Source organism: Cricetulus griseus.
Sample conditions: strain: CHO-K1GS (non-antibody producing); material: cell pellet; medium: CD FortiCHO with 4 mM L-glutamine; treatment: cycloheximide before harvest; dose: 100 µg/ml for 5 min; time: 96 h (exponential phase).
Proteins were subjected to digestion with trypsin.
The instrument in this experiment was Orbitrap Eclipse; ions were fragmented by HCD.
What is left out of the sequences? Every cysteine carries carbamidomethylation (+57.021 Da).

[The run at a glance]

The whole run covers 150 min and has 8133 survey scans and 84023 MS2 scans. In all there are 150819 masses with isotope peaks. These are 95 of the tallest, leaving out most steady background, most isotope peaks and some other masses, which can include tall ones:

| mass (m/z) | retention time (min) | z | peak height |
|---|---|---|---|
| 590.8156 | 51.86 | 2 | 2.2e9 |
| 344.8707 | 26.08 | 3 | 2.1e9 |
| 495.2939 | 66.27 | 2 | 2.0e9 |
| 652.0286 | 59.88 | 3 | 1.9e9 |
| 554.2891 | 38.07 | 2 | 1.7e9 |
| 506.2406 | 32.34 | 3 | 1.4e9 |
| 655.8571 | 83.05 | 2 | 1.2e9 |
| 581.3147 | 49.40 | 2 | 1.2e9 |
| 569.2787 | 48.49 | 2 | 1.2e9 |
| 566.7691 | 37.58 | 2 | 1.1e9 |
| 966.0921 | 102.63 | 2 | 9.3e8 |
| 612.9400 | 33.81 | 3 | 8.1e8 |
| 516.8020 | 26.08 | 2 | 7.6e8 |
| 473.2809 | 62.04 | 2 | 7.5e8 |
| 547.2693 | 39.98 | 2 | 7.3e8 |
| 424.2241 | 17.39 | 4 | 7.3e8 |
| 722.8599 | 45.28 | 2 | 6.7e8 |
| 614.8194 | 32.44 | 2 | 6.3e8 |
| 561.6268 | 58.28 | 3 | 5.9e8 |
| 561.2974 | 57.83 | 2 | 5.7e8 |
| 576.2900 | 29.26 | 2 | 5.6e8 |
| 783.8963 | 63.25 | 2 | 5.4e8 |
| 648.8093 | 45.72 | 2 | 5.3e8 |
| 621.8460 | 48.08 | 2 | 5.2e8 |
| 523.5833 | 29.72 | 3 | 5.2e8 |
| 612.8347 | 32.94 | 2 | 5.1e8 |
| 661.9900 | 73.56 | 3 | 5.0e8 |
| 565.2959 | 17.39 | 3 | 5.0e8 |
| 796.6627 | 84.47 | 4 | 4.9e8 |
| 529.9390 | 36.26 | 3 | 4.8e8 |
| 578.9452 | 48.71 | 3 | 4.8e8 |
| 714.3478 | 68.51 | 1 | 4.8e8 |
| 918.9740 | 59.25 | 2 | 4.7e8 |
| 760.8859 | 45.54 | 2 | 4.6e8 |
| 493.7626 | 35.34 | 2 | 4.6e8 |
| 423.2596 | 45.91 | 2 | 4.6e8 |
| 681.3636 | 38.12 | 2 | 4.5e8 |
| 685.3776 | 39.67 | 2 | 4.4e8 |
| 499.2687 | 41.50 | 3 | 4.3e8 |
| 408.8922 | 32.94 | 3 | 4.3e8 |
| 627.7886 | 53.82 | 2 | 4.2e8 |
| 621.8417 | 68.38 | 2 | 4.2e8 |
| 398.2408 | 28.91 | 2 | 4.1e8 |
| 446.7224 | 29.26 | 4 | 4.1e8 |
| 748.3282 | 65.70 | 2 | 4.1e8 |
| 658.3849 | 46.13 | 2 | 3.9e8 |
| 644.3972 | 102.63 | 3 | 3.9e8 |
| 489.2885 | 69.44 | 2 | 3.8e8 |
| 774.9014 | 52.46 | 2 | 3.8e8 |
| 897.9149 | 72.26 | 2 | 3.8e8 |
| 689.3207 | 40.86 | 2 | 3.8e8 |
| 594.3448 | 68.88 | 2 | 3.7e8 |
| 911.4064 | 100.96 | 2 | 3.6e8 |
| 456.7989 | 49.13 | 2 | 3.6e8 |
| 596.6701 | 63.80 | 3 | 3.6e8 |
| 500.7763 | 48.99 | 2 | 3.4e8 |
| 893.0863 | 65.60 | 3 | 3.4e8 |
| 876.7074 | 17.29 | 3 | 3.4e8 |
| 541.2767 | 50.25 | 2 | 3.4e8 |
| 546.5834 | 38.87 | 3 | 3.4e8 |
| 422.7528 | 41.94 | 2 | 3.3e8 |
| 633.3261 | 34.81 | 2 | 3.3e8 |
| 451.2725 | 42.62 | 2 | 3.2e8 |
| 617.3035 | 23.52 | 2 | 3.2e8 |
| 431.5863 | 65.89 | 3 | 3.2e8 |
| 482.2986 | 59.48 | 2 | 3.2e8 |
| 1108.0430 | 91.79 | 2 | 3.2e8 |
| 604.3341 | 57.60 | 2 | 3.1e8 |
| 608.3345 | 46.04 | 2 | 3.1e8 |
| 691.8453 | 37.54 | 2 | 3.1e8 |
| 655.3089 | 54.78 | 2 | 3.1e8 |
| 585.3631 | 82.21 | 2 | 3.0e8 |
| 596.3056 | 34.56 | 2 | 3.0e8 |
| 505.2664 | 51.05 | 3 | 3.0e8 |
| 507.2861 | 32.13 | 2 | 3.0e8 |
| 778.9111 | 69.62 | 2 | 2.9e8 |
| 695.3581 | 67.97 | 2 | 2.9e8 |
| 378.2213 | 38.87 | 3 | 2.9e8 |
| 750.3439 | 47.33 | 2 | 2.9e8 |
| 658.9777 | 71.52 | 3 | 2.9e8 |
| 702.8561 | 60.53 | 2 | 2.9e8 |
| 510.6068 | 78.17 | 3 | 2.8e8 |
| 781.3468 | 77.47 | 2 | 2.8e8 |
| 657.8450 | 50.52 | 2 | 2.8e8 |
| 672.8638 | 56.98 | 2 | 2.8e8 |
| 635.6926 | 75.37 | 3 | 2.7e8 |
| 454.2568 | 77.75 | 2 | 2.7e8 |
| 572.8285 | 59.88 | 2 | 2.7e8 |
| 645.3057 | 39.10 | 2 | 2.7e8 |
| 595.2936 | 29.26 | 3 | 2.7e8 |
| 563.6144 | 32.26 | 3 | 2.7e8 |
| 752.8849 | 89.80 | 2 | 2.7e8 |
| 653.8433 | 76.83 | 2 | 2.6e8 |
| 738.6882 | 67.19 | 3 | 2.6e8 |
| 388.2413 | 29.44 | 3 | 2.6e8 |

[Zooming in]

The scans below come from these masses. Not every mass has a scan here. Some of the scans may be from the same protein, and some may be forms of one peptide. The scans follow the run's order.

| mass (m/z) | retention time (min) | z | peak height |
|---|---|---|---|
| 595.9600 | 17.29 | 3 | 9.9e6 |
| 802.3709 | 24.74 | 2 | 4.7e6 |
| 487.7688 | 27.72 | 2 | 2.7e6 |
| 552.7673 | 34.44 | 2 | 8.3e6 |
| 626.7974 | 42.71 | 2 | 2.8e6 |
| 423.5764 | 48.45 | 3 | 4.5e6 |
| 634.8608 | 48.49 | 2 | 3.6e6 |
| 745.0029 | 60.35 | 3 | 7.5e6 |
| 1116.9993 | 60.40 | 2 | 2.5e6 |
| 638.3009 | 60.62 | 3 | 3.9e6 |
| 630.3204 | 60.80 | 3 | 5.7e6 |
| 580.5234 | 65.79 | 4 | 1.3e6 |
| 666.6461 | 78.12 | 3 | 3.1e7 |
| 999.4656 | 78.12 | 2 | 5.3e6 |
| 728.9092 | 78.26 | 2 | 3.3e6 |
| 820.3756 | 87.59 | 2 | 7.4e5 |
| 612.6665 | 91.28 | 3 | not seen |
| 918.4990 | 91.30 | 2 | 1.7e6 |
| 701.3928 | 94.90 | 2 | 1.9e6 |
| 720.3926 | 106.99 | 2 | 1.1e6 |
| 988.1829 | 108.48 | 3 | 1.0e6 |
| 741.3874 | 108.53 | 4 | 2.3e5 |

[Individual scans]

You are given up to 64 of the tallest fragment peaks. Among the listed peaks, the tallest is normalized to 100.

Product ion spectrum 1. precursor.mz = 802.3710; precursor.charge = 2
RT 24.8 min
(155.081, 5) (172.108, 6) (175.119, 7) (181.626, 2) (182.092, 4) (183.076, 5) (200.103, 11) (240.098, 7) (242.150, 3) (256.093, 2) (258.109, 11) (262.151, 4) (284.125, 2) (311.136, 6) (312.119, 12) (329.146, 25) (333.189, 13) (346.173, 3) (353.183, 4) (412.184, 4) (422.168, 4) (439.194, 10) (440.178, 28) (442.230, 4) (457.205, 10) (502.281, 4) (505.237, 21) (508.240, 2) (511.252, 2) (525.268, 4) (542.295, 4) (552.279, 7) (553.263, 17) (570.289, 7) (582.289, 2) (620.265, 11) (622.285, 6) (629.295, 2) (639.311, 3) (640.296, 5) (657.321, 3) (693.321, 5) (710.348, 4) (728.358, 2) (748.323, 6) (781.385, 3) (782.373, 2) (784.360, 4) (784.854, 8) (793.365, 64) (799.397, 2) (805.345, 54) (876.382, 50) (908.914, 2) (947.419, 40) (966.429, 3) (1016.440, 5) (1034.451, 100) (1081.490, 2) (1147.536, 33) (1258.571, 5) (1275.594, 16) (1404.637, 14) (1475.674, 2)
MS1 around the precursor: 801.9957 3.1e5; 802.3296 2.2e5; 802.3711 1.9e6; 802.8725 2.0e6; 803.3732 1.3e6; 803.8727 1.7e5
Top hit: QAEQLSAAGQDGDASR
Estimated probability: 99%
Marked peaks: a2+ at 172.108 | y1+ at 175.119 | b2-H2O+ at 182.092 | b2-NH3+ at 183.076 | b2+ at 200.103 | internal-EQ-H2O at 240.098 | internal-QL at 242.150 | internal-EQ at 258.109 | y2+ at 262.151 | b3-H2O+ at 311.136 | b3-NH3+ at 312.119 | b3+ at 329.146 | y3+ at 333.189 | b4-H2O+ at 439.194 | b4-NH3+ at 440.178 | internal-AEQL at 442.230 | b4+ at 457.205 | y5+ at 505.237 | a5+ at 542.295 | b5-H2O+ at 552.279 | b5-NH3+ at 553.263 | b5+ at 570.289 | y6+ at 620.265 | y13-H2O++ at 629.295 | b6-H2O+ at 639.311 | b6-NH3+ at 640.296 | b6+ at 657.321 | b7-H2O+ at 710.348 | b7+ at 728.358 | y7+ at 748.323 | b8-H2O+ at 781.385 | b8-NH3+ at 782.373 | prec-H2O++ at 793.365 | b8+ at 799.397 | y8+ at 805.345 | y9+ at 876.382 | y10+ at 947.419 | y11-H2O+ at 1016.440 | y11+ at 1034.451 | b11-H2O+ at 1081.490 | y12+ at 1147.536 | y13-NH3+ at 1258.571 | y13+ at 1275.594 | y14+ at 1404.637 | y15+ at 1475.674

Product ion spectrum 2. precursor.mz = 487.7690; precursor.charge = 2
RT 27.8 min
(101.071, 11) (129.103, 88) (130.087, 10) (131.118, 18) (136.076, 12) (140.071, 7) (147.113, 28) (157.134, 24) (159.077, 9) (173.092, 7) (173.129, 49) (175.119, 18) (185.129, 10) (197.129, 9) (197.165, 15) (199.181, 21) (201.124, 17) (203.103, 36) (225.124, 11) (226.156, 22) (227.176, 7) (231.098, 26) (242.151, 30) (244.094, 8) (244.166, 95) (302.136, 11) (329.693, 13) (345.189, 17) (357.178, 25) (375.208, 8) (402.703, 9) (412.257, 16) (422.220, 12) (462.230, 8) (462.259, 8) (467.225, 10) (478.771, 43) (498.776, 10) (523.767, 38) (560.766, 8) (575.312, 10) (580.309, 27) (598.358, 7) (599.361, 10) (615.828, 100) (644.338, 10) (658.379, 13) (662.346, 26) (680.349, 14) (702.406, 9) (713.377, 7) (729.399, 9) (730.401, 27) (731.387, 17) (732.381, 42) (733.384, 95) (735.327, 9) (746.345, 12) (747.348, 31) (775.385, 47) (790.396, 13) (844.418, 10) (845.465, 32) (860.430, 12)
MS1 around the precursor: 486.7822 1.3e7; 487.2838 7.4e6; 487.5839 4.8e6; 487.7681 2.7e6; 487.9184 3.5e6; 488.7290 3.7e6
Top hit: LQASIEASR
Estimated probability: 99%
Marked peaks: imm Q at 101.071 | y1+ at 175.119 | b2-NH3+ at 225.124 | b2+ at 242.151 | y8-H2O++ at 422.220 | y4+ at 462.230 | prec-H2O++ at 478.771 | y5+ at 575.312 | y6-H2O+ at 644.338 | y6+ at 662.346 | b7+ at 713.377 | y7+ at 733.384 | y8-NH3+ at 844.418

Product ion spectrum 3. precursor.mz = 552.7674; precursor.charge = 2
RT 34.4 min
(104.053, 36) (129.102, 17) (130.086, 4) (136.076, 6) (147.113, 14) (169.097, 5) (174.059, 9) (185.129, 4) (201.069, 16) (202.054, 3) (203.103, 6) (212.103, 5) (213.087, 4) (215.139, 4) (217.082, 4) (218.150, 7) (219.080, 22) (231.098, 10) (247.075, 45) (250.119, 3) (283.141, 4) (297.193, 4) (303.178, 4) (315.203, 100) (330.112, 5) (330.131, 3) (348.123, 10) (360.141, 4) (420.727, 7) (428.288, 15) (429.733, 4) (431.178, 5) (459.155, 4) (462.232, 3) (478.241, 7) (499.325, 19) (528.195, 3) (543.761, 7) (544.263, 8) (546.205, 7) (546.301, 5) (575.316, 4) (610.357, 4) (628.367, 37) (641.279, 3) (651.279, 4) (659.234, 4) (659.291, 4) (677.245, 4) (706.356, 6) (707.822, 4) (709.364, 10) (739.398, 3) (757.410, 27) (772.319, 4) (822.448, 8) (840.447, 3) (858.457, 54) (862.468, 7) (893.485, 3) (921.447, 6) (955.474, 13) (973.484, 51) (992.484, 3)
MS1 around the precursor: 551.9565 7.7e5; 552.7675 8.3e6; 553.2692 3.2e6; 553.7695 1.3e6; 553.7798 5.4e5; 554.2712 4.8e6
Top hit: MDTEEALPAK
Estimated probability: 99%
Marked peaks: imm M at 104.053 | y1-H2O+ at 129.102 | y1-NH3+ at 130.086 | y1+ at 147.113 | internal-PA at 169.097 | internal-TE-CO at 203.103 | internal-TE-H2O at 213.087 | internal-DT at 217.082 | y2+ at 218.150 | a2+ at 219.080 | internal-TE at 231.098 | b2+ at 247.075 | y3-H2O+ at 297.193 | y3+ at 315.203 | b3-H2O+ at 330.112 | internal-EEA at 330.131 | b3+ at 348.123 | internal-TEE at 360.141 | y8-H2O++ at 420.727 | y4+ at 428.288 | y8++ at 429.733 | internal-TEEA at 431.178 | b4-H2O+ at 459.155 | y9-H2O++ at 478.241 | y5+ at 499.325 | prec-H2O++ at 543.761 | prec-H2O++ isotope at 544.263 | y6-H2O+ at 610.357 | y6+ at 628.367 | b6-H2O+ at 659.234 | b6+ at 677.245 | y7-H2O+ at 739.398 | y7+ at 757.410 | b7-H2O+ at 772.319 | y8-H2O+ at 840.447 | y8+ at 858.457 | y9-H2O+ at 955.474 | y9+ at 973.484
Another precursor seems to contribute: IASQMITEGR (2+, m/z 553.29): b2+ at 185.129 | y4+ at 462.232 | y5+ at 575.316 | y6+ at 706.356 | y8+ at 921.447 | y9+ at 992.484

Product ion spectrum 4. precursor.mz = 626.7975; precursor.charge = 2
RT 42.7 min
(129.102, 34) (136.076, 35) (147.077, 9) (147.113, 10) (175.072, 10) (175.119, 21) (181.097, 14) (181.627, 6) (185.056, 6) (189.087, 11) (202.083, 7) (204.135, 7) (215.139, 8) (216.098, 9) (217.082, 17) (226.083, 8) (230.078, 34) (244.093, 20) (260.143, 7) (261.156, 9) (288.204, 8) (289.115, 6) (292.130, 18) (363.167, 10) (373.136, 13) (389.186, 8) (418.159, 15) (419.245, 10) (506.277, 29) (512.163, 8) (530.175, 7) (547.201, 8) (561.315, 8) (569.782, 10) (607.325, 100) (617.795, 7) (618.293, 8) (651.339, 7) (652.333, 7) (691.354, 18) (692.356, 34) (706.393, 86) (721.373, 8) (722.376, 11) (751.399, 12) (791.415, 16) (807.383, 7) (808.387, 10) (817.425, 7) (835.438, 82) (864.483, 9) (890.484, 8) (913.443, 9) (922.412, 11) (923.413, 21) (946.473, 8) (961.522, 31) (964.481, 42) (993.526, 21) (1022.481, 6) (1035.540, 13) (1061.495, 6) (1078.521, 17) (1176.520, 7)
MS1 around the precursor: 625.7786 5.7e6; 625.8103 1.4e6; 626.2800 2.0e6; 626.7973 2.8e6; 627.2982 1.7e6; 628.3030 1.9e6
Top hit: SSNEEVTSMIR
Estimated probability: 99%
Marked peaks: a2+ at 147.077 | b2+ at 175.072 | y1+ at 175.119 | internal-TS at 189.087 | internal-SN at 202.083 | internal-NE-CO at 216.098 | internal-NE-H2O at 226.083 | internal-NE at 244.093 | y2+ at 288.204 | b3+ at 289.115 | internal-NEE at 373.136 | b4+ at 418.159 | y3+ at 419.245 | y4+ at 506.277 | b5-NH3+ at 530.175 | b5+ at 547.201 | y5+ at 607.325 | prec-H2O++ at 617.795 | prec-H2O++ isotope at 618.293 | y6+ at 706.393 | y7-H2O+ at 817.425 | y7+ at 835.438 | y8-H2O+ at 946.473 | y8+ at 964.481 | y9-NH3+ at 1061.495 | y9+ at 1078.521

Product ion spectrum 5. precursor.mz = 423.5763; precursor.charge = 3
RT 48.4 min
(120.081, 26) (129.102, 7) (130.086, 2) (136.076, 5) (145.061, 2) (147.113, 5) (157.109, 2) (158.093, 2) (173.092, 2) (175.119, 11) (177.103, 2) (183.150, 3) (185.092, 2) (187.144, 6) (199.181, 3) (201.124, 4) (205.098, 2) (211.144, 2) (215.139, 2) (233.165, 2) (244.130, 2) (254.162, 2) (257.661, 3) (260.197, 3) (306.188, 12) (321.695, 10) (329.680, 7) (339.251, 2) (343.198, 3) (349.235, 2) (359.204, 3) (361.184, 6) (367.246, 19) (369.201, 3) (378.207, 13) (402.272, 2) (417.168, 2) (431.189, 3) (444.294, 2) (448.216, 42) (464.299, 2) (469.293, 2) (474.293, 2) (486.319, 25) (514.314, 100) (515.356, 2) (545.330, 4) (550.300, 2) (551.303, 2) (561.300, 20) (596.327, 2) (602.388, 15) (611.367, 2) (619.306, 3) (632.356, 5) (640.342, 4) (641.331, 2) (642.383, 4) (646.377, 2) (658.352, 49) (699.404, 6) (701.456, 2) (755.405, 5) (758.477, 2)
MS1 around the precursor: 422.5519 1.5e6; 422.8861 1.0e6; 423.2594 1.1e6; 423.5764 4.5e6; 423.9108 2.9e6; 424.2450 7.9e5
Top hit: RPIFPPLSGER
Estimated probability: 99%
Marked peaks: imm F at 120.081 | internal-SG at 145.061 | y1-H2O+ at 157.109 | y1-NH3+ at 158.093 | y1+ at 175.119 | internal-PI-CO at 183.150 | internal-LS at 201.124 | internal-PI at 211.144 | b2+ at 254.162 | b4++ at 257.661 | b5++ at 306.188 | y6++ at 329.680 | a3+ at 339.251 | b3-H2O+ at 349.235 | y3+ at 361.184 | b3+ at 367.246 | y7-H2O++ at 369.201 | y7++ at 378.207 | y4-NH3+ at 431.189 | y4+ at 448.216 | a4+ at 486.319 | b4+ at 514.314 | y5+ at 561.300 | b5+ at 611.367 | y6-H2O+ at 640.342 | y6-NH3+ at 641.331 | y6+ at 658.352 | y7+ at 755.405

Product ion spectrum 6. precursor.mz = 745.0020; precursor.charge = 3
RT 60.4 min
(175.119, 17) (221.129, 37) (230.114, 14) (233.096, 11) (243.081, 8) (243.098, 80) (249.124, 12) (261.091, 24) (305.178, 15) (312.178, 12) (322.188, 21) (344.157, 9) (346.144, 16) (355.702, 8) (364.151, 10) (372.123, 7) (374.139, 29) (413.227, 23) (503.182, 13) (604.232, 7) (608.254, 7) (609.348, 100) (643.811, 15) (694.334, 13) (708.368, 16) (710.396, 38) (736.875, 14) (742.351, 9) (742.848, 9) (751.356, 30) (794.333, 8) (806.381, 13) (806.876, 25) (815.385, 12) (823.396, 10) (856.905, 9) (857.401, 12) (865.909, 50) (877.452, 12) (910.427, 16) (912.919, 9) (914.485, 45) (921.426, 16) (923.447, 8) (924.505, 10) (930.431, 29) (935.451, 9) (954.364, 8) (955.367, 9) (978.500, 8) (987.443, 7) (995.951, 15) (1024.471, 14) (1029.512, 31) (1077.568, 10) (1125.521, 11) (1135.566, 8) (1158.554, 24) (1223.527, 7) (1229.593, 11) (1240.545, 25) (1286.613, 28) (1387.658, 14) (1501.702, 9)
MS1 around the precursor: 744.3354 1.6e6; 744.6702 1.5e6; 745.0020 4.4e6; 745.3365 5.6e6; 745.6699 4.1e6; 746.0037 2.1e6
Top hit: [Acetyl]-AEMETQNTGAEDGFTPVTHR
Estimated probability: 99%
Marked peaks: y1+ at 175.119 | internal-FT-CO at 221.129 | internal-TQ at 230.114 | internal-EM-CO at 233.096 | internal-EM-H2O at 243.081 | b2+ at 243.098 | internal-FT at 249.124 | internal-EM at 261.091 | y5++ at 305.178 | y2+ at 312.178 | internal-TQN at 344.157 | a3+ at 346.144 | y6++ at 355.702 | b3+ at 374.139 | y3+ at 413.227 | b4+ at 503.182 | b5+ at 604.232 | y5+ at 609.348 | y12++ at 643.811 | y13++ at 694.334 | y6+ at 710.396 | y14-H2O++ at 742.351 | y14-NH3++ at 742.848 | y14++ at 751.356 | y15-H2O++ at 806.381 | y15-NH3++ at 806.876 | y15++ at 815.385 | y16-H2O++ at 856.905 | y16-NH3++ at 857.401 | y16++ at 865.909 | y8+ at 914.485 | y17-H2O++ at 921.426 | y17++ at 930.431 | y18-NH3++ at 987.443 | y18++ at 995.951 | y9+ at 1029.512 | y10+ at 1158.554 | y11+ at 1229.593 | y12+ at 1286.613 | y13+ at 1387.658 | y14+ at 1501.702

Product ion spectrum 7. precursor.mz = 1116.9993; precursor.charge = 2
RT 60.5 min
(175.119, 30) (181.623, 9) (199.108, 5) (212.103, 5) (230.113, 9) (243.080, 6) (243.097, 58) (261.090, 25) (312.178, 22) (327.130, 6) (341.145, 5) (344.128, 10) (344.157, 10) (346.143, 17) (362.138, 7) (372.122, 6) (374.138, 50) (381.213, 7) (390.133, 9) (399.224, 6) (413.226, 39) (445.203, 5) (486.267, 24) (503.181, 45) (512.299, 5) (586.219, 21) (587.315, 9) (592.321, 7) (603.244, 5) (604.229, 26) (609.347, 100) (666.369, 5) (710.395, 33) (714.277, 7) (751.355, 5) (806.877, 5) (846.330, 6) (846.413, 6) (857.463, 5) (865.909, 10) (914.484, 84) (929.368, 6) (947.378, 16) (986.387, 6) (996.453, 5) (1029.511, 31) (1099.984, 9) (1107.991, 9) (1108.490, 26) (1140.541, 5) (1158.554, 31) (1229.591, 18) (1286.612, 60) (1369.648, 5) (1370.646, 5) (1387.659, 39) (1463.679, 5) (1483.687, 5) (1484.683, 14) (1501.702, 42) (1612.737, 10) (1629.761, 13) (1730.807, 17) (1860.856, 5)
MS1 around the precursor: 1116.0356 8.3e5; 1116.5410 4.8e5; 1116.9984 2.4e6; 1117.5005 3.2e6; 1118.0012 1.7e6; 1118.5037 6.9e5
Same neutral mass as scan 6, at another charge and at about the same time. Shared peaks include scan 6's y9+, y10+, y11+, y12+, y13+, y14+, y14++ and y16++.
Top hit: [Acetyl]-AEMETQNTGAEDGFTPVTHR
Estimated probability: 99%
Marked peaks: y1+ at 175.119 | internal-TP at 199.108 | internal-TQ-H2O at 212.103 | internal-TQ at 230.113 | internal-EM-H2O at 243.080 | b2+ at 243.097 | internal-EM at 261.090 | y2+ at 312.178 | internal-MET-H2O at 344.128 | internal-TQN at 344.157 | a3+ at 346.143 | internal-MET at 362.138 | internal-EME-H2O at 372.122 | b3+ at 374.138 | internal-EME at 390.133 | internal-TPVT at 399.224 | y3+ at 413.226 | internal-TQNT at 445.203 | b4+ at 503.181 | y4+ at 512.299 | b5-H2O+ at 586.219 | y5-NH3+ at 592.321 | b5+ at 604.229 | y5+ at 609.347 | y6+ at 710.395 | b6-H2O+ at 714.277 | y14++ at 751.355 | y15-NH3++ at 806.877 | b7+ at 846.330 | y7+ at 857.463 | y16++ at 865.909 | y8+ at 914.484 | b8-H2O+ at 929.368 | b8+ at 947.378 | b9-H2O+ at 986.387 | y9+ at 1029.511 | prec-H2O++ at 1107.991 | prec-NH3++ at 1108.490 | y10-H2O+ at 1140.541 | y10+ at 1158.554 | y11+ at 1229.591 | y12+ at 1286.612 | y13-H2O+ at 1369.648 | y13-H2O+ isotope at 1370.646 | y13+ at 1387.659 | y14-H2O+ at 1483.687 | y14-NH3+ at 1484.683 | y14+ at 1501.702 | y15-NH3+ at 1612.737 | y15+ at 1629.761 | y16+ at 1730.807

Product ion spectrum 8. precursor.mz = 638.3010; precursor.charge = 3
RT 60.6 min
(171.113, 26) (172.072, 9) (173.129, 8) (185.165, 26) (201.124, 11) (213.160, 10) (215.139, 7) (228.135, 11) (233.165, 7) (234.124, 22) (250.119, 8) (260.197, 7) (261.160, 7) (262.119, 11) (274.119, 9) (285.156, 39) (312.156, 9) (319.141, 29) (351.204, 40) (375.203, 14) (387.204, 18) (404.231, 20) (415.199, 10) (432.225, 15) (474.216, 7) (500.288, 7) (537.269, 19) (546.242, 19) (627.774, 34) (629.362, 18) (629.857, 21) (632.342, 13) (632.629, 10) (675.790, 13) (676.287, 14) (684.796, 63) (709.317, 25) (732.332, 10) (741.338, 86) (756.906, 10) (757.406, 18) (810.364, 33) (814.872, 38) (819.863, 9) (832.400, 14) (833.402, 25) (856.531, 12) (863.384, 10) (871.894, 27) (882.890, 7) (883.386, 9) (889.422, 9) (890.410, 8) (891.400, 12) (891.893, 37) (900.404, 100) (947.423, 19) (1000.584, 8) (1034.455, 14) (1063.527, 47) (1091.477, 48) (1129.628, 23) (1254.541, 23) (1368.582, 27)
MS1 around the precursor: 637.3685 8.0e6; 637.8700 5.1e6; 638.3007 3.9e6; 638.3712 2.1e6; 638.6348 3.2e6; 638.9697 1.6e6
Top hit: IGNFLNYGSHTGDADGFK
Estimated probability: 99%
Marked peaks: b2+ at 171.113 | internal-GN at 172.072 | internal-LN at 228.135 | internal-FL-CO at 233.165 | internal-NF-CO at 234.124 | internal-FL at 261.160 | internal-NF at 262.119 | b3+ at 285.156 | internal-GNF at 319.141 | y3+ at 351.204 | internal-NFL at 375.203 | a4+ at 404.231 | b4-NH3+ at 415.199 | b4+ at 432.225 | y9++ at 474.216 | y5+ at 537.269 | y11++ at 546.242 | y12++ at 627.774 | prec-NH3+++ at 632.629 | y13-H2O++ at 675.790 | y13-NH3++ at 676.287 | y13++ at 684.796 | y7+ at 709.317 | y14-H2O++ at 732.332 | y14++ at 741.338 | y8+ at 810.364 | y15++ at 814.872 | y16-NH3++ at 863.384 | y16++ at 871.894 | y17-H2O++ at 891.400 | y17-NH3++ at 891.893 | y17++ at 900.404 | y9+ at 947.423 | y10+ at 1034.455 | y11+ at 1091.477 | y12+ at 1254.541 | y13+ at 1368.582

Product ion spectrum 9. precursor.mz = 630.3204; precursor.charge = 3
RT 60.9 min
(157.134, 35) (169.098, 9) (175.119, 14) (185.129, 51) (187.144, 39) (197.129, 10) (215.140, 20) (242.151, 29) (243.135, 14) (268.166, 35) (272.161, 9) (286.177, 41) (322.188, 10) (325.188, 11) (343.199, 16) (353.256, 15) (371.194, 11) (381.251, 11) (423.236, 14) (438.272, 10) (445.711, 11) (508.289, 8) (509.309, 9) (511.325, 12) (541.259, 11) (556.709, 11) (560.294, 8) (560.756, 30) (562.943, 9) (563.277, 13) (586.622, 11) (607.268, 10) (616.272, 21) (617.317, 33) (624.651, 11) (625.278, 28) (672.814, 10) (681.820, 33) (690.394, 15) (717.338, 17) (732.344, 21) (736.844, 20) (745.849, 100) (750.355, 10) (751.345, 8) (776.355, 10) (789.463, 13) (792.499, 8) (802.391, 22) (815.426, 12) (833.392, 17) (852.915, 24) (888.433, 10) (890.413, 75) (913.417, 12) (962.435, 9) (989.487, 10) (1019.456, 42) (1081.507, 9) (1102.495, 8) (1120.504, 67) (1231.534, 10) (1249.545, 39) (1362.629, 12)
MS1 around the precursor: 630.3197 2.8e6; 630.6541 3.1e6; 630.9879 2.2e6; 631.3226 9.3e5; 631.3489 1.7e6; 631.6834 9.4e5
Top hit: LATLGALETEGTDGHTFR
Estimated probability: 99%
Marked peaks: a2+ at 157.134 | y1+ at 175.119 | b2+ at 185.129 | internal-TL-CO at 187.144 | internal-TL-H2O at 197.129 | internal-TL at 215.140 | internal-LGA at 242.151 | internal-LE at 243.135 | b3-H2O+ at 268.166 | internal-TLG at 272.161 | b3+ at 286.177 | y2+ at 322.188 | internal-ATLG at 343.199 | internal-GALE at 371.194 | b4-H2O+ at 381.251 | y3+ at 423.236 | b5-H2O+ at 438.272 | y8++ at 445.711 | b6-H2O+ at 509.309 | y4+ at 560.294 | y10++ at 560.756 | y11-H2O++ at 616.272 | y5+ at 617.317 | y11++ at 625.278 | y12-H2O++ at 672.814 | y12++ at 681.820 | y13++ at 717.338 | y6+ at 732.344 | y14-H2O++ at 736.844 | y14++ at 745.849 | y15++ at 802.391 | y7+ at 833.392 | y16++ at 852.915 | y17++ at 888.433 | y8+ at 890.413 | y9+ at 1019.456 | y10-H2O+ at 1102.495 | y10+ at 1120.504 | y11-H2O+ at 1231.534 | y11+ at 1249.545 | y12+ at 1362.629

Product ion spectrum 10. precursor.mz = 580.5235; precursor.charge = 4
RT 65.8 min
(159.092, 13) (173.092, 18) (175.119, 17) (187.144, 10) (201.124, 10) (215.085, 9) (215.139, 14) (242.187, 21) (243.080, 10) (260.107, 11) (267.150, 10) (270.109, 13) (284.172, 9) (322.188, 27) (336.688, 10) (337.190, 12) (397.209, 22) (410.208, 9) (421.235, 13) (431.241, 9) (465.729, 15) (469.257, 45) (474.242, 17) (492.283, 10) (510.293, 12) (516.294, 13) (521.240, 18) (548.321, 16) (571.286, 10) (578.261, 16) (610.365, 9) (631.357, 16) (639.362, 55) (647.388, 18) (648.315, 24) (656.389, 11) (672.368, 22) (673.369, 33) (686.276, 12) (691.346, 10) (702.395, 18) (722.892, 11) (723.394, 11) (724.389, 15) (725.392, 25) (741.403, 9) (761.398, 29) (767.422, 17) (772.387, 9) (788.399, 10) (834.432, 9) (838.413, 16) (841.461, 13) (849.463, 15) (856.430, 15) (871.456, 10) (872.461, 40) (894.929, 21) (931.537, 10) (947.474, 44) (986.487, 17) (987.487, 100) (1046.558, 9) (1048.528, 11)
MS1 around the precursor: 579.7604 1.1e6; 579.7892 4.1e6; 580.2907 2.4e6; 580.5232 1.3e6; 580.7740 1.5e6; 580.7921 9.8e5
Top hit: VCDGVNMNSHQEVFASLFHK
Estimated probability: 90%
Marked peaks: b2+ at 260.107 | y2+ at 284.172 | y3+ at 431.241 | y5+ at 631.357 | b12++ at 686.276 | y6+ at 702.395 | y13++ at 772.387 | y7+ at 849.463 | y15++ at 894.929
Another precursor seems to contribute: ATDFDVLSYK (2+, m/z 579.79): b2+ at 173.092 | y3+ at 397.209 | y4+ at 510.293 | y6+ at 724.389 | y7+ at 871.456 | y8+ at 986.487

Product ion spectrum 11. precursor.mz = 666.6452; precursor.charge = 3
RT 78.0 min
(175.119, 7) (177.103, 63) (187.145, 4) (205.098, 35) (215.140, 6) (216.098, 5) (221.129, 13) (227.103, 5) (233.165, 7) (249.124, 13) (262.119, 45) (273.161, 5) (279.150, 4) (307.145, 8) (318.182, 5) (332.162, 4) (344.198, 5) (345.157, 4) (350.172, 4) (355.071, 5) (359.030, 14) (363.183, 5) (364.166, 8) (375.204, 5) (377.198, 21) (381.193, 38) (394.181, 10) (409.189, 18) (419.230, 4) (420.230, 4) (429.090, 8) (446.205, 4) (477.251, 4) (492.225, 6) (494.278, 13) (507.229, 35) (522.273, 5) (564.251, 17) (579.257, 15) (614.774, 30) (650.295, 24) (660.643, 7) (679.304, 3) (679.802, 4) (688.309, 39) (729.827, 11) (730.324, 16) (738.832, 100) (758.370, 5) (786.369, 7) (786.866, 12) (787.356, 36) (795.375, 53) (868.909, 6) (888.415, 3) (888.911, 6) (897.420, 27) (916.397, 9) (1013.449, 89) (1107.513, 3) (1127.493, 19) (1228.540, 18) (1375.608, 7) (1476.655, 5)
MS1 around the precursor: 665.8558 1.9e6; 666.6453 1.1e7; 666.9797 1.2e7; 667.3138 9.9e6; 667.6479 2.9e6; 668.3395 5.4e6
Top hit: GFGFITFTNPEHASDAMR
Estimated probability: 99%
Marked peaks: y1+ at 175.119 | a2+ at 177.103 | internal-IT-CO at 187.145 | b2+ at 205.098 | internal-IT at 215.140 | internal-TN at 216.098 | internal-TF-CO at 221.129 | internal-PE at 227.103 | internal-TF at 249.124 | b3+ at 262.119 | internal-GFI at 318.182 | internal-TFT-H2O at 332.162 | internal-TFT at 350.172 | y3+ at 377.198 | a4+ at 381.193 | y7++ at 394.181 | b4+ at 409.189 | internal-GFIT at 419.230 | y4+ at 492.225 | a5+ at 494.278 | y9++ at 507.229 | b5+ at 522.273 | y10++ at 564.251 | y5+ at 579.257 | y11++ at 614.774 | y6+ at 650.295 | prec-H2O+++ at 660.643 | y12-H2O++ at 679.304 | y12-NH3++ at 679.802 | y12++ at 688.309 | y13-H2O++ at 729.827 | y13-NH3++ at 730.324 | y13++ at 738.832 | y14-H2O++ at 786.369 | y14-NH3++ at 786.866 | y7+ at 787.356 | y14++ at 795.375 | y15++ at 868.909 | y16-H2O++ at 888.415 | y16-NH3++ at 888.911 | y16++ at 897.420 | y8+ at 916.397 | y9+ at 1013.449 | y10+ at 1127.493 | y11+ at 1228.540 | y12+ at 1375.608 | y13+ at 1476.655

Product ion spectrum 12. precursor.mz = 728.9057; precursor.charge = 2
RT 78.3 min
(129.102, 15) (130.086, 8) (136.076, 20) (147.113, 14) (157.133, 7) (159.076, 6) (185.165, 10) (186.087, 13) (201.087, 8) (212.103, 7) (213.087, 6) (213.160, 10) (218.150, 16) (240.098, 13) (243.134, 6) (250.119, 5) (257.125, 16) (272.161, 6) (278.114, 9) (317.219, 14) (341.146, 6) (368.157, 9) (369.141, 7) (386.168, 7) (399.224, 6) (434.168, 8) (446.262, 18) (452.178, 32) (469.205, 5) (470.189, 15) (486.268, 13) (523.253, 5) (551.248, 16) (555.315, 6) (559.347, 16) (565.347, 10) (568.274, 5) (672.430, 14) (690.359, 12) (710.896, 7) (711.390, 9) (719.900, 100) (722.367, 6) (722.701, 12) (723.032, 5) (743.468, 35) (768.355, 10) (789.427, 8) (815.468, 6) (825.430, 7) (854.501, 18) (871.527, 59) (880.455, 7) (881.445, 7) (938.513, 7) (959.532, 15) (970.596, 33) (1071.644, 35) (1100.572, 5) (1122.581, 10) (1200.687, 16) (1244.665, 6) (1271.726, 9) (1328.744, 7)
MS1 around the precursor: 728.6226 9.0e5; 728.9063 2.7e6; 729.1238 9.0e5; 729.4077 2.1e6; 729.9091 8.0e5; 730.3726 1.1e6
Top hit: QGAETVQALLEVAK
Estimated probability: 99%
Marked peaks: y1-H2O+ at 129.102 | y1-NH3+ at 130.086 | y1+ at 147.113 | b2+ at 186.087 | internal-AE at 201.087 | y2+ at 218.150 | b3-NH3+ at 240.098 | internal-LE at 243.134 | b3+ at 257.125 | y3+ at 317.219 | b4-H2O+ at 368.157 | b4-NH3+ at 369.141 | b4+ at 386.168 | y4+ at 446.262 | b5-H2O+ at 469.205 | b5-NH3+ at 470.189 | y5+ at 559.347 | b6-H2O+ at 568.274 | y6+ at 672.430 | prec-H2O++ at 719.900 | y7+ at 743.468 | b8-NH3+ at 768.355 | y8-NH3+ at 854.501 | y8+ at 871.527 | b9-H2O+ at 880.455 | b9-NH3+ at 881.445 | y9+ at 970.596 | y10+ at 1071.644 | b11-H2O+ at 1122.581 | y11+ at 1200.687 | y12+ at 1271.726 | y13+ at 1328.744
Another precursor seems to contribute: VIADVGLVGFPNAGK (2+, m/z 728.91): b2+ at 213.160 | b4+ at 399.224 | y5+ at 486.268 | b6+ at 555.315 | y7+ at 690.359 | y8+ at 789.427 | y10+ at 959.532 | y13+ at 1244.665

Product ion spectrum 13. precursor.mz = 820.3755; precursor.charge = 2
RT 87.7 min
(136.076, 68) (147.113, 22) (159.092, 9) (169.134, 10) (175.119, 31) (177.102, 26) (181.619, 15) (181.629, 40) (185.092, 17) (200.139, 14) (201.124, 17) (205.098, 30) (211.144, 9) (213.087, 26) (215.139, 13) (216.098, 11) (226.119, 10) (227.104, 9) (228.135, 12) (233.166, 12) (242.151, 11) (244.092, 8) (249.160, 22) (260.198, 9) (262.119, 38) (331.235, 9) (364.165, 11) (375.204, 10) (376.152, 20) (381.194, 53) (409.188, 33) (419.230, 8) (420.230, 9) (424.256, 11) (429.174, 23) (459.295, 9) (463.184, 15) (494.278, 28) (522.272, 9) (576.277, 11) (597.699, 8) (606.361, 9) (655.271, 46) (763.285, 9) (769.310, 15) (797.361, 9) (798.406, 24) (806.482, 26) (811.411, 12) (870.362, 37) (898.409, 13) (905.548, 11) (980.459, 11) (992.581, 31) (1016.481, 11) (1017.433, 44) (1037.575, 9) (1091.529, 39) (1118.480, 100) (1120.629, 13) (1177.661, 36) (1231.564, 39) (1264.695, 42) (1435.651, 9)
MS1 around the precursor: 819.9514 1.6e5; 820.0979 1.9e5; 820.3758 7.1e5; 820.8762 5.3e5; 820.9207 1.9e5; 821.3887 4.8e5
Relative to scan 11, this peptide measures about 358.18 Da lighter. Recurring here: that scan's b2+, b3+, b4+ and b5+. Moved by the same mass: that scan's y7+ to 429.174 (y4+ here), y9+ to 655.271 (y6+ here), y10+ to 769.310 (y7+ here), y11+ to 870.362 (y8+ here), y12+ to 1017.433 (y9+ here).
Top hit: GFGFITFTNPEHASD
Estimated probability: 99%
Marked peaks: a2+ at 177.102 | b2+ at 205.098 | b3+ at 262.119 | internal-PEH at 364.165 | y7-H2O++ at 376.152 | a4+ at 381.194 | b4+ at 409.188 | internal-GFIT at 419.230 | y4+ at 429.174 | a5+ at 494.278 | b5+ at 522.272 | y6+ at 655.271 | y7+ at 769.310 | y8+ at 870.362 | y9+ at 1017.433 | y10+ at 1118.480 | y11+ at 1231.564 | y13+ at 1435.651

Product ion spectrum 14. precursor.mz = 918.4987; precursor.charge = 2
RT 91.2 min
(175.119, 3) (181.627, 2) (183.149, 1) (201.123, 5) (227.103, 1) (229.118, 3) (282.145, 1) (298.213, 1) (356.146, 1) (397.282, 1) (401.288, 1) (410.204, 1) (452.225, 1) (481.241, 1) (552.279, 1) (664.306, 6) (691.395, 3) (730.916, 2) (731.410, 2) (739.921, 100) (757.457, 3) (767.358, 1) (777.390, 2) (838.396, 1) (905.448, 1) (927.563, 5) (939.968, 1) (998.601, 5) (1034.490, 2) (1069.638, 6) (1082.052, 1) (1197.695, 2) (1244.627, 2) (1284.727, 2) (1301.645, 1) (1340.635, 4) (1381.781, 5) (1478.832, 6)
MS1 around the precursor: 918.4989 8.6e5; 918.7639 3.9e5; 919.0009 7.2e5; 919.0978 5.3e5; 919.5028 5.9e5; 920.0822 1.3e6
Top hit: DLEPPSQAAGINLEIIR
Estimated probability: 99%
Marked peaks: y1+ at 175.119 | a2+ at 201.123 | internal-EP at 227.103 | b2+ at 229.118 | internal-PPS at 282.145 | y3+ at 401.288 | internal-PPSQ at 410.204 | internal-PPSQA at 481.241 | internal-PPSQAA at 552.279 | y13++ at 691.395 | y14-H2O++ at 730.916 | y14-NH3++ at 731.410 | y14++ at 739.921 | y6+ at 757.457 | b7+ at 767.358 | b8+ at 838.396 | y8+ at 927.563 | y9+ at 998.601 | y10+ at 1069.638 | y11+ at 1197.695 | y12+ at 1284.727 | y13+ at 1381.781 | y14+ at 1478.832

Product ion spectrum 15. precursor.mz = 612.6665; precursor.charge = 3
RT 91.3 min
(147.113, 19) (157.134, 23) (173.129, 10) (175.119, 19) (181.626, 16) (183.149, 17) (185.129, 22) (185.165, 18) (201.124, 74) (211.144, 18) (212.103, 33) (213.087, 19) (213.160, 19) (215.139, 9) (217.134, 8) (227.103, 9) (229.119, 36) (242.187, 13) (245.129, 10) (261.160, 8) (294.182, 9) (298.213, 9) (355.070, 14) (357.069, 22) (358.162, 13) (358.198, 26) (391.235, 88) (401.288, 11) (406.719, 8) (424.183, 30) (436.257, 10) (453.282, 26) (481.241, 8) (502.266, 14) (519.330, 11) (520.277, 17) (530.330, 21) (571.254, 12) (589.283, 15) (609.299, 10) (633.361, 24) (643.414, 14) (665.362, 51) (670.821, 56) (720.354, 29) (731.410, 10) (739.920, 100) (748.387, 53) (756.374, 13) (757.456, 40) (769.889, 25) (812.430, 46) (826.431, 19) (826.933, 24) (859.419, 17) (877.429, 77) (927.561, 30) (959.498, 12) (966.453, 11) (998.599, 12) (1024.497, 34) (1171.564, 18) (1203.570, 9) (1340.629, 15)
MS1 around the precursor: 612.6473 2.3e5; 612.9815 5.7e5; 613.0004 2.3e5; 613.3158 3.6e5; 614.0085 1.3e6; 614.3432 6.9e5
Same neutral mass as scan 14, at another charge and at about the same time. Shared peaks include scan 14's b2+, y1+, y3+, y6+, y8+, y9+ and y14++.
Top hit: DLEPPSQAAGINLEIIR
Estimated probability: 99%
Marked peaks: y1+ at 175.119 | a2+ at 201.124 | b2+ at 229.119 | b3+ at 358.162 | y3+ at 401.288 | internal-PPSQA at 481.241 | y4+ at 530.330 | y5+ at 643.414 | y14-NH3++ at 731.410 | y14++ at 739.920 | y6+ at 757.456 | y8+ at 927.561 | b10+ at 966.453 | y9+ at 998.599

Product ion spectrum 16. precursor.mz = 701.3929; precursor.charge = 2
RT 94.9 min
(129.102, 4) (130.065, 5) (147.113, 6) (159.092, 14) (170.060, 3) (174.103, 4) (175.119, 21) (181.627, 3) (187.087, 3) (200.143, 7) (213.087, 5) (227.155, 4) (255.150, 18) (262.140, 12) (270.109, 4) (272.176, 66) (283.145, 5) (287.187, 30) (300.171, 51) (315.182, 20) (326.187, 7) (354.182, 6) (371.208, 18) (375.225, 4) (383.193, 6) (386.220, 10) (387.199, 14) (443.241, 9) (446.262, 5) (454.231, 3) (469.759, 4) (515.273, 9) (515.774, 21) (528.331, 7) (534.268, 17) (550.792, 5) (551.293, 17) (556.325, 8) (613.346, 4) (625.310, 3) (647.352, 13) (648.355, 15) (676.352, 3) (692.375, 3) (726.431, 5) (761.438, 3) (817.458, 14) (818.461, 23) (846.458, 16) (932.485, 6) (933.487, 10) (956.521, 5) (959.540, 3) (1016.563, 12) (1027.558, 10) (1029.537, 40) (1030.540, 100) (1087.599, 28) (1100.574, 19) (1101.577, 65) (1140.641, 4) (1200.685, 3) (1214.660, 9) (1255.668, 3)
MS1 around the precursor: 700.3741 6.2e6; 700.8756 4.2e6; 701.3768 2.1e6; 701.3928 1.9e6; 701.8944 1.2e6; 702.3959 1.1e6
Top hit: LQASIEASRALDK
Estimated probability: 90%
Marked peaks: y1-H2O+ at 129.102 | y1+ at 147.113 | y2+ at 262.140 | y3+ at 375.225 | b4-NH3+ at 383.193 | y4+ at 446.262 | b9-H2O++ at 469.759 | b9+ at 956.521 | b10+ at 1027.558 | b11+ at 1140.641 | b12+ at 1255.668
Another precursor seems to contribute: WLAPDGLIFPDR (2+, m/z 700.37): y1+ at 175.119 | b2+ at 300.171 | b3+ at 371.208 | y3+ at 387.199 | y4+ at 534.268 | y5+ at 647.352 | y7+ at 817.458 | y8+ at 932.485 | y9+ at 1029.537 | y10+ at 1100.574

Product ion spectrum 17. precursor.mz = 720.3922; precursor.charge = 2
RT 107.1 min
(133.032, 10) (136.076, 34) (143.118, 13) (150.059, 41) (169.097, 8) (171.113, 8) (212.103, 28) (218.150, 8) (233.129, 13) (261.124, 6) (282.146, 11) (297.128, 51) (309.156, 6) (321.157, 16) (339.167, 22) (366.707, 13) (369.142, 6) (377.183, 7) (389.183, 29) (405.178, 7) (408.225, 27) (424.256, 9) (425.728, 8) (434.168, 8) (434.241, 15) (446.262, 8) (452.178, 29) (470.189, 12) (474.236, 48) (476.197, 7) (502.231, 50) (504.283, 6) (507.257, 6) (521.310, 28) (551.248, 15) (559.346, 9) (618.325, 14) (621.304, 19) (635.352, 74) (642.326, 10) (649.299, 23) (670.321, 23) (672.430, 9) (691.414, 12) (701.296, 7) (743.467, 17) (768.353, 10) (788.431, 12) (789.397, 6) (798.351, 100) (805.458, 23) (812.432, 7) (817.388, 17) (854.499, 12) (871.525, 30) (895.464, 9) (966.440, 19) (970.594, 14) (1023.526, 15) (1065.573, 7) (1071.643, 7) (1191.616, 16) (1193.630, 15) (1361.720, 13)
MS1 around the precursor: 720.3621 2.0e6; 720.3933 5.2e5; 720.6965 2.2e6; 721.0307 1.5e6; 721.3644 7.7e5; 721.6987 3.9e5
Relative to scan 12, this peptide measures about 17.03 Da lighter. The peaks in common include that scan's y2+, y4+, y5+, y6+, y7+, y8+, y9+ and y10+. Shifted by that mass: scan 12's b4+ to 369.142.
Top hit: [Gln->pyro-Glu]-QGAETVQALLEVAK
Estimated probability: 99%
Marked peaks: a3+ at 212.103 | y2+ at 218.150 | b4+ at 369.142 | y4+ at 446.262 | b5-H2O+ at 452.178 | b5+ at 470.189 | b6-H2O+ at 551.248 | y5+ at 559.346 | y6+ at 672.430 | y7+ at 743.467 | b8+ at 768.353 | y8-NH3+ at 854.499 | y8+ at 871.525 | y9+ at 970.594 | y10+ at 1071.643

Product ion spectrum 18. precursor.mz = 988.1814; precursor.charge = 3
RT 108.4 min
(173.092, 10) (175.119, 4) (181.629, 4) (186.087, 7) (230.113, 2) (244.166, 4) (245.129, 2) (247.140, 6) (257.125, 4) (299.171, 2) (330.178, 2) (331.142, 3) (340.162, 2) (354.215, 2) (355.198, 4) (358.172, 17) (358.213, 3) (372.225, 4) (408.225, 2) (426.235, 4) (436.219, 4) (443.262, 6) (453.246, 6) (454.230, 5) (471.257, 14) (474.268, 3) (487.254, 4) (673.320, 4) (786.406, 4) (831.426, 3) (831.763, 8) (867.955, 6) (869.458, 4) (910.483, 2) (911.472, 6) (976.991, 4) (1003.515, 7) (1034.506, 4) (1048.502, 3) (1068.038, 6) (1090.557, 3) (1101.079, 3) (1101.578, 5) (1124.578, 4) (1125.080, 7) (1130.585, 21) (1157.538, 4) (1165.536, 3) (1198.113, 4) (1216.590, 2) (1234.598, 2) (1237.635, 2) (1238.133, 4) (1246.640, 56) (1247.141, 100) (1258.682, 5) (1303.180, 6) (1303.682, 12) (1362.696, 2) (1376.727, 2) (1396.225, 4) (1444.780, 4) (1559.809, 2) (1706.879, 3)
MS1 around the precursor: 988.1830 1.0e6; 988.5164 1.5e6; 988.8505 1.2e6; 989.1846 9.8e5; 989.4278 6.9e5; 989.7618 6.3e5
Top hit: TAGQLPFLEGEIFDSVKPGLSAFADQPK
Estimated probability: 99%
Marked peaks: b2+ at 173.092 | internal-GQ at 186.087 | b3+ at 230.113 | y2+ at 244.166 | internal-PF at 245.129 | internal-AGQ at 257.125 | internal-GQL at 299.171 | a4+ at 330.178 | b4-H2O+ at 340.162 | y3-H2O+ at 354.215 | y3-NH3+ at 355.198 | b4+ at 358.172 | internal-LPF at 358.213 | y3+ at 372.225 | internal-PGLSA at 426.235 | a5+ at 443.262 | b5-H2O+ at 453.246 | b5-NH3+ at 454.230 | b5+ at 471.257 | y4+ at 487.254 | internal-PFLEGE at 673.320 | y17++ at 910.483 | y19++ at 1003.515 | y20++ at 1068.038 | y21++ at 1124.578 | y21++ isotope at 1125.080 | y11+ at 1130.585 | y22++ at 1198.113 | y23-H2O++ at 1237.635 | y23-NH3++ at 1238.133 | y23++ at 1246.640 | y23++ isotope at 1247.141 | y12+ at 1258.682 | y24++ at 1303.180 | y24++ isotope at 1303.682 | y14+ at 1444.780 | y15+ at 1559.809 | y16+ at 1706.879

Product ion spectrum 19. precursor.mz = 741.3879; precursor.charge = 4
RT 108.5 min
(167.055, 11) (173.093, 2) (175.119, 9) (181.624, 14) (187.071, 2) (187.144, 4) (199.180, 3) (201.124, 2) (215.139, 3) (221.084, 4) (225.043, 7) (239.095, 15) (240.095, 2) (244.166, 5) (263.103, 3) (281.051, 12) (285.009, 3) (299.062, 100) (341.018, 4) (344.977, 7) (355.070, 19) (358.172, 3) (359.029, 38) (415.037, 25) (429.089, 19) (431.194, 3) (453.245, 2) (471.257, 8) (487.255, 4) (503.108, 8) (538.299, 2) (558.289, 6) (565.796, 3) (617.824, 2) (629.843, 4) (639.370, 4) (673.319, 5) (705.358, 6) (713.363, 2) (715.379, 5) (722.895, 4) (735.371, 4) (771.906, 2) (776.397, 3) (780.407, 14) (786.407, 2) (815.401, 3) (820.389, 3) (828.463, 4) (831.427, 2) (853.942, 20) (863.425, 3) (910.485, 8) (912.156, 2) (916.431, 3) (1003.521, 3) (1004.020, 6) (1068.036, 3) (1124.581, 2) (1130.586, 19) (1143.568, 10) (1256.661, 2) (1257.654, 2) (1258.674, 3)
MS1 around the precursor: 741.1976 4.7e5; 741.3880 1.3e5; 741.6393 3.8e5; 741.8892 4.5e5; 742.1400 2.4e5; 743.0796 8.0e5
The same neutral mass as scan 18, at another charge and at about the same time. Recurring here: that scan's y2+, y4+, y11+, y12+, y17++, y19++, y20++ and y21++.
Top hit: TAGQLPFLEGEIFDSVKPGLSAFADQPK
Estimated probability: 99%
Marked peaks: b2+ at 173.093 | y2+ at 244.166 | b4+ at 358.172 | b5+ at 471.257 | y4+ at 487.255 | y5+ at 558.289 | y11++ at 565.796 | y12++ at 629.843 | internal-PFLEGE at 673.319 | y6+ at 705.358 | b7+ at 715.379 | y14++ at 722.895 | y7+ at 776.397 | y15++ at 780.407 | b8+ at 828.463 | y23+++ at 831.427 | y16++ at 853.942 | y8+ at 863.425 | y17++ at 910.485 | y19++ at 1003.521 | y19++ isotope at 1004.020 | y20++ at 1068.036 | y21++ at 1124.581 | y11+ at 1130.586 | b11+ at 1143.568 | b12+ at 1256.661 | b12+ isotope at 1257.654 | y12+ at 1258.674

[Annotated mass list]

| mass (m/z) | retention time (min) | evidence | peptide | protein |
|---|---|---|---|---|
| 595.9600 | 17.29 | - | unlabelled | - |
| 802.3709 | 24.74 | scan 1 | QAEQLSAAGQDGDASR | Pno1 |
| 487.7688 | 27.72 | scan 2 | LQASIEASR | Adenylosuccinate synthetase (A0A061HZ00) |
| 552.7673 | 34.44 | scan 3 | MDTEEALPAK | Pno1 |
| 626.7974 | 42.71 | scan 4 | SSNEEVTSMIR | Adenylosuccinate synthetase (A0A061HZ00) |
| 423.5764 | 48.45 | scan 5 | RPIFPPLSGER | Pno1 |
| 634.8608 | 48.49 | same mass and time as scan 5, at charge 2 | RPIFPPLSGER | Pno1 |
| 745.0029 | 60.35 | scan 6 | [Acetyl]-AEMETQNTGAEDGFTPVTHR | Pno1 |
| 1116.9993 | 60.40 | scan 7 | [Acetyl]-AEMETQNTGAEDGFTPVTHR | Pno1 |
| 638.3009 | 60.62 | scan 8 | IGNFLNYGSHTGDADGFK | Adenylosuccinate synthetase (A0A061HZ00) |
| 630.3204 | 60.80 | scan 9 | LATLGALETEGTDGHTFR | Entpd5 |
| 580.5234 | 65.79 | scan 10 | VCDGVNMNSHQEVFASLFHK | Adenylosuccinate synthetase (A0A061HZ00) |
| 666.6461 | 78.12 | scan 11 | GFGFITFTNPEHASDAMR | Rbm3 |
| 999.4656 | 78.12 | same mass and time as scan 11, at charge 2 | GFGFITFTNPEHASDAMR | Rbm3 |
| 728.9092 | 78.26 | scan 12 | QGAETVQALLEVAK | Entpd5 |
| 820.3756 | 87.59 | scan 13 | GFGFITFTNPEHASD | Rbm3 |
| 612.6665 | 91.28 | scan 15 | DLEPPSQAAGINLEIIR | Adenylosuccinate synthetase (A0A061HZ00) |
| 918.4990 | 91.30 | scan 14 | DLEPPSQAAGINLEIIR | Adenylosuccinate synthetase (A0A061HZ00) |
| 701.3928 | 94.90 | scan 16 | LQASIEASRALDK | Adenylosuccinate synthetase (A0A061HZ00) |
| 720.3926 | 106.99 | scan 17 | [Gln->pyro-Glu]-QGAETVQALLEVAK | Entpd5 |
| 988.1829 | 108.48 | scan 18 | TAGQLPFLEGEIFDSVKPGLSAFADQPK | Entpd5 |
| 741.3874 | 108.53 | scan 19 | TAGQLPFLEGEIFDSVKPGLSAFADQPK | Entpd5 |

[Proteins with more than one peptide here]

- Scans 1, 3, 5, 6 and 7: 4 peptides of RNA-binding protein PNO1 (Pno1, A0A8C2QEG5). These scans cover residues 2-21 and 30-66 of its 251 residues.
- Scans 2, 4, 8, 10, 14, 15 and 16: 6 peptides of Adenylosuccinate synthetase (H671_5g14819, A0A061HZ00). These scans cover residues 262-281, 398-408, 512-529, 569-585 and 617-629 of its 1540 residues.
- Scans 9, 12, 17, 18 and 19: 3 peptides of nucleoside diphosphate phosphatase (Entpd5, A0A9J7G2G6). These scans cover residues 96-137 and 277-294 of its 500 residues.
- Scans 11 and 13: 2 peptides of RNA-binding protein 3 (Rbm3, D5FGC9). These scans cover residues 48-65 of its 156 residues.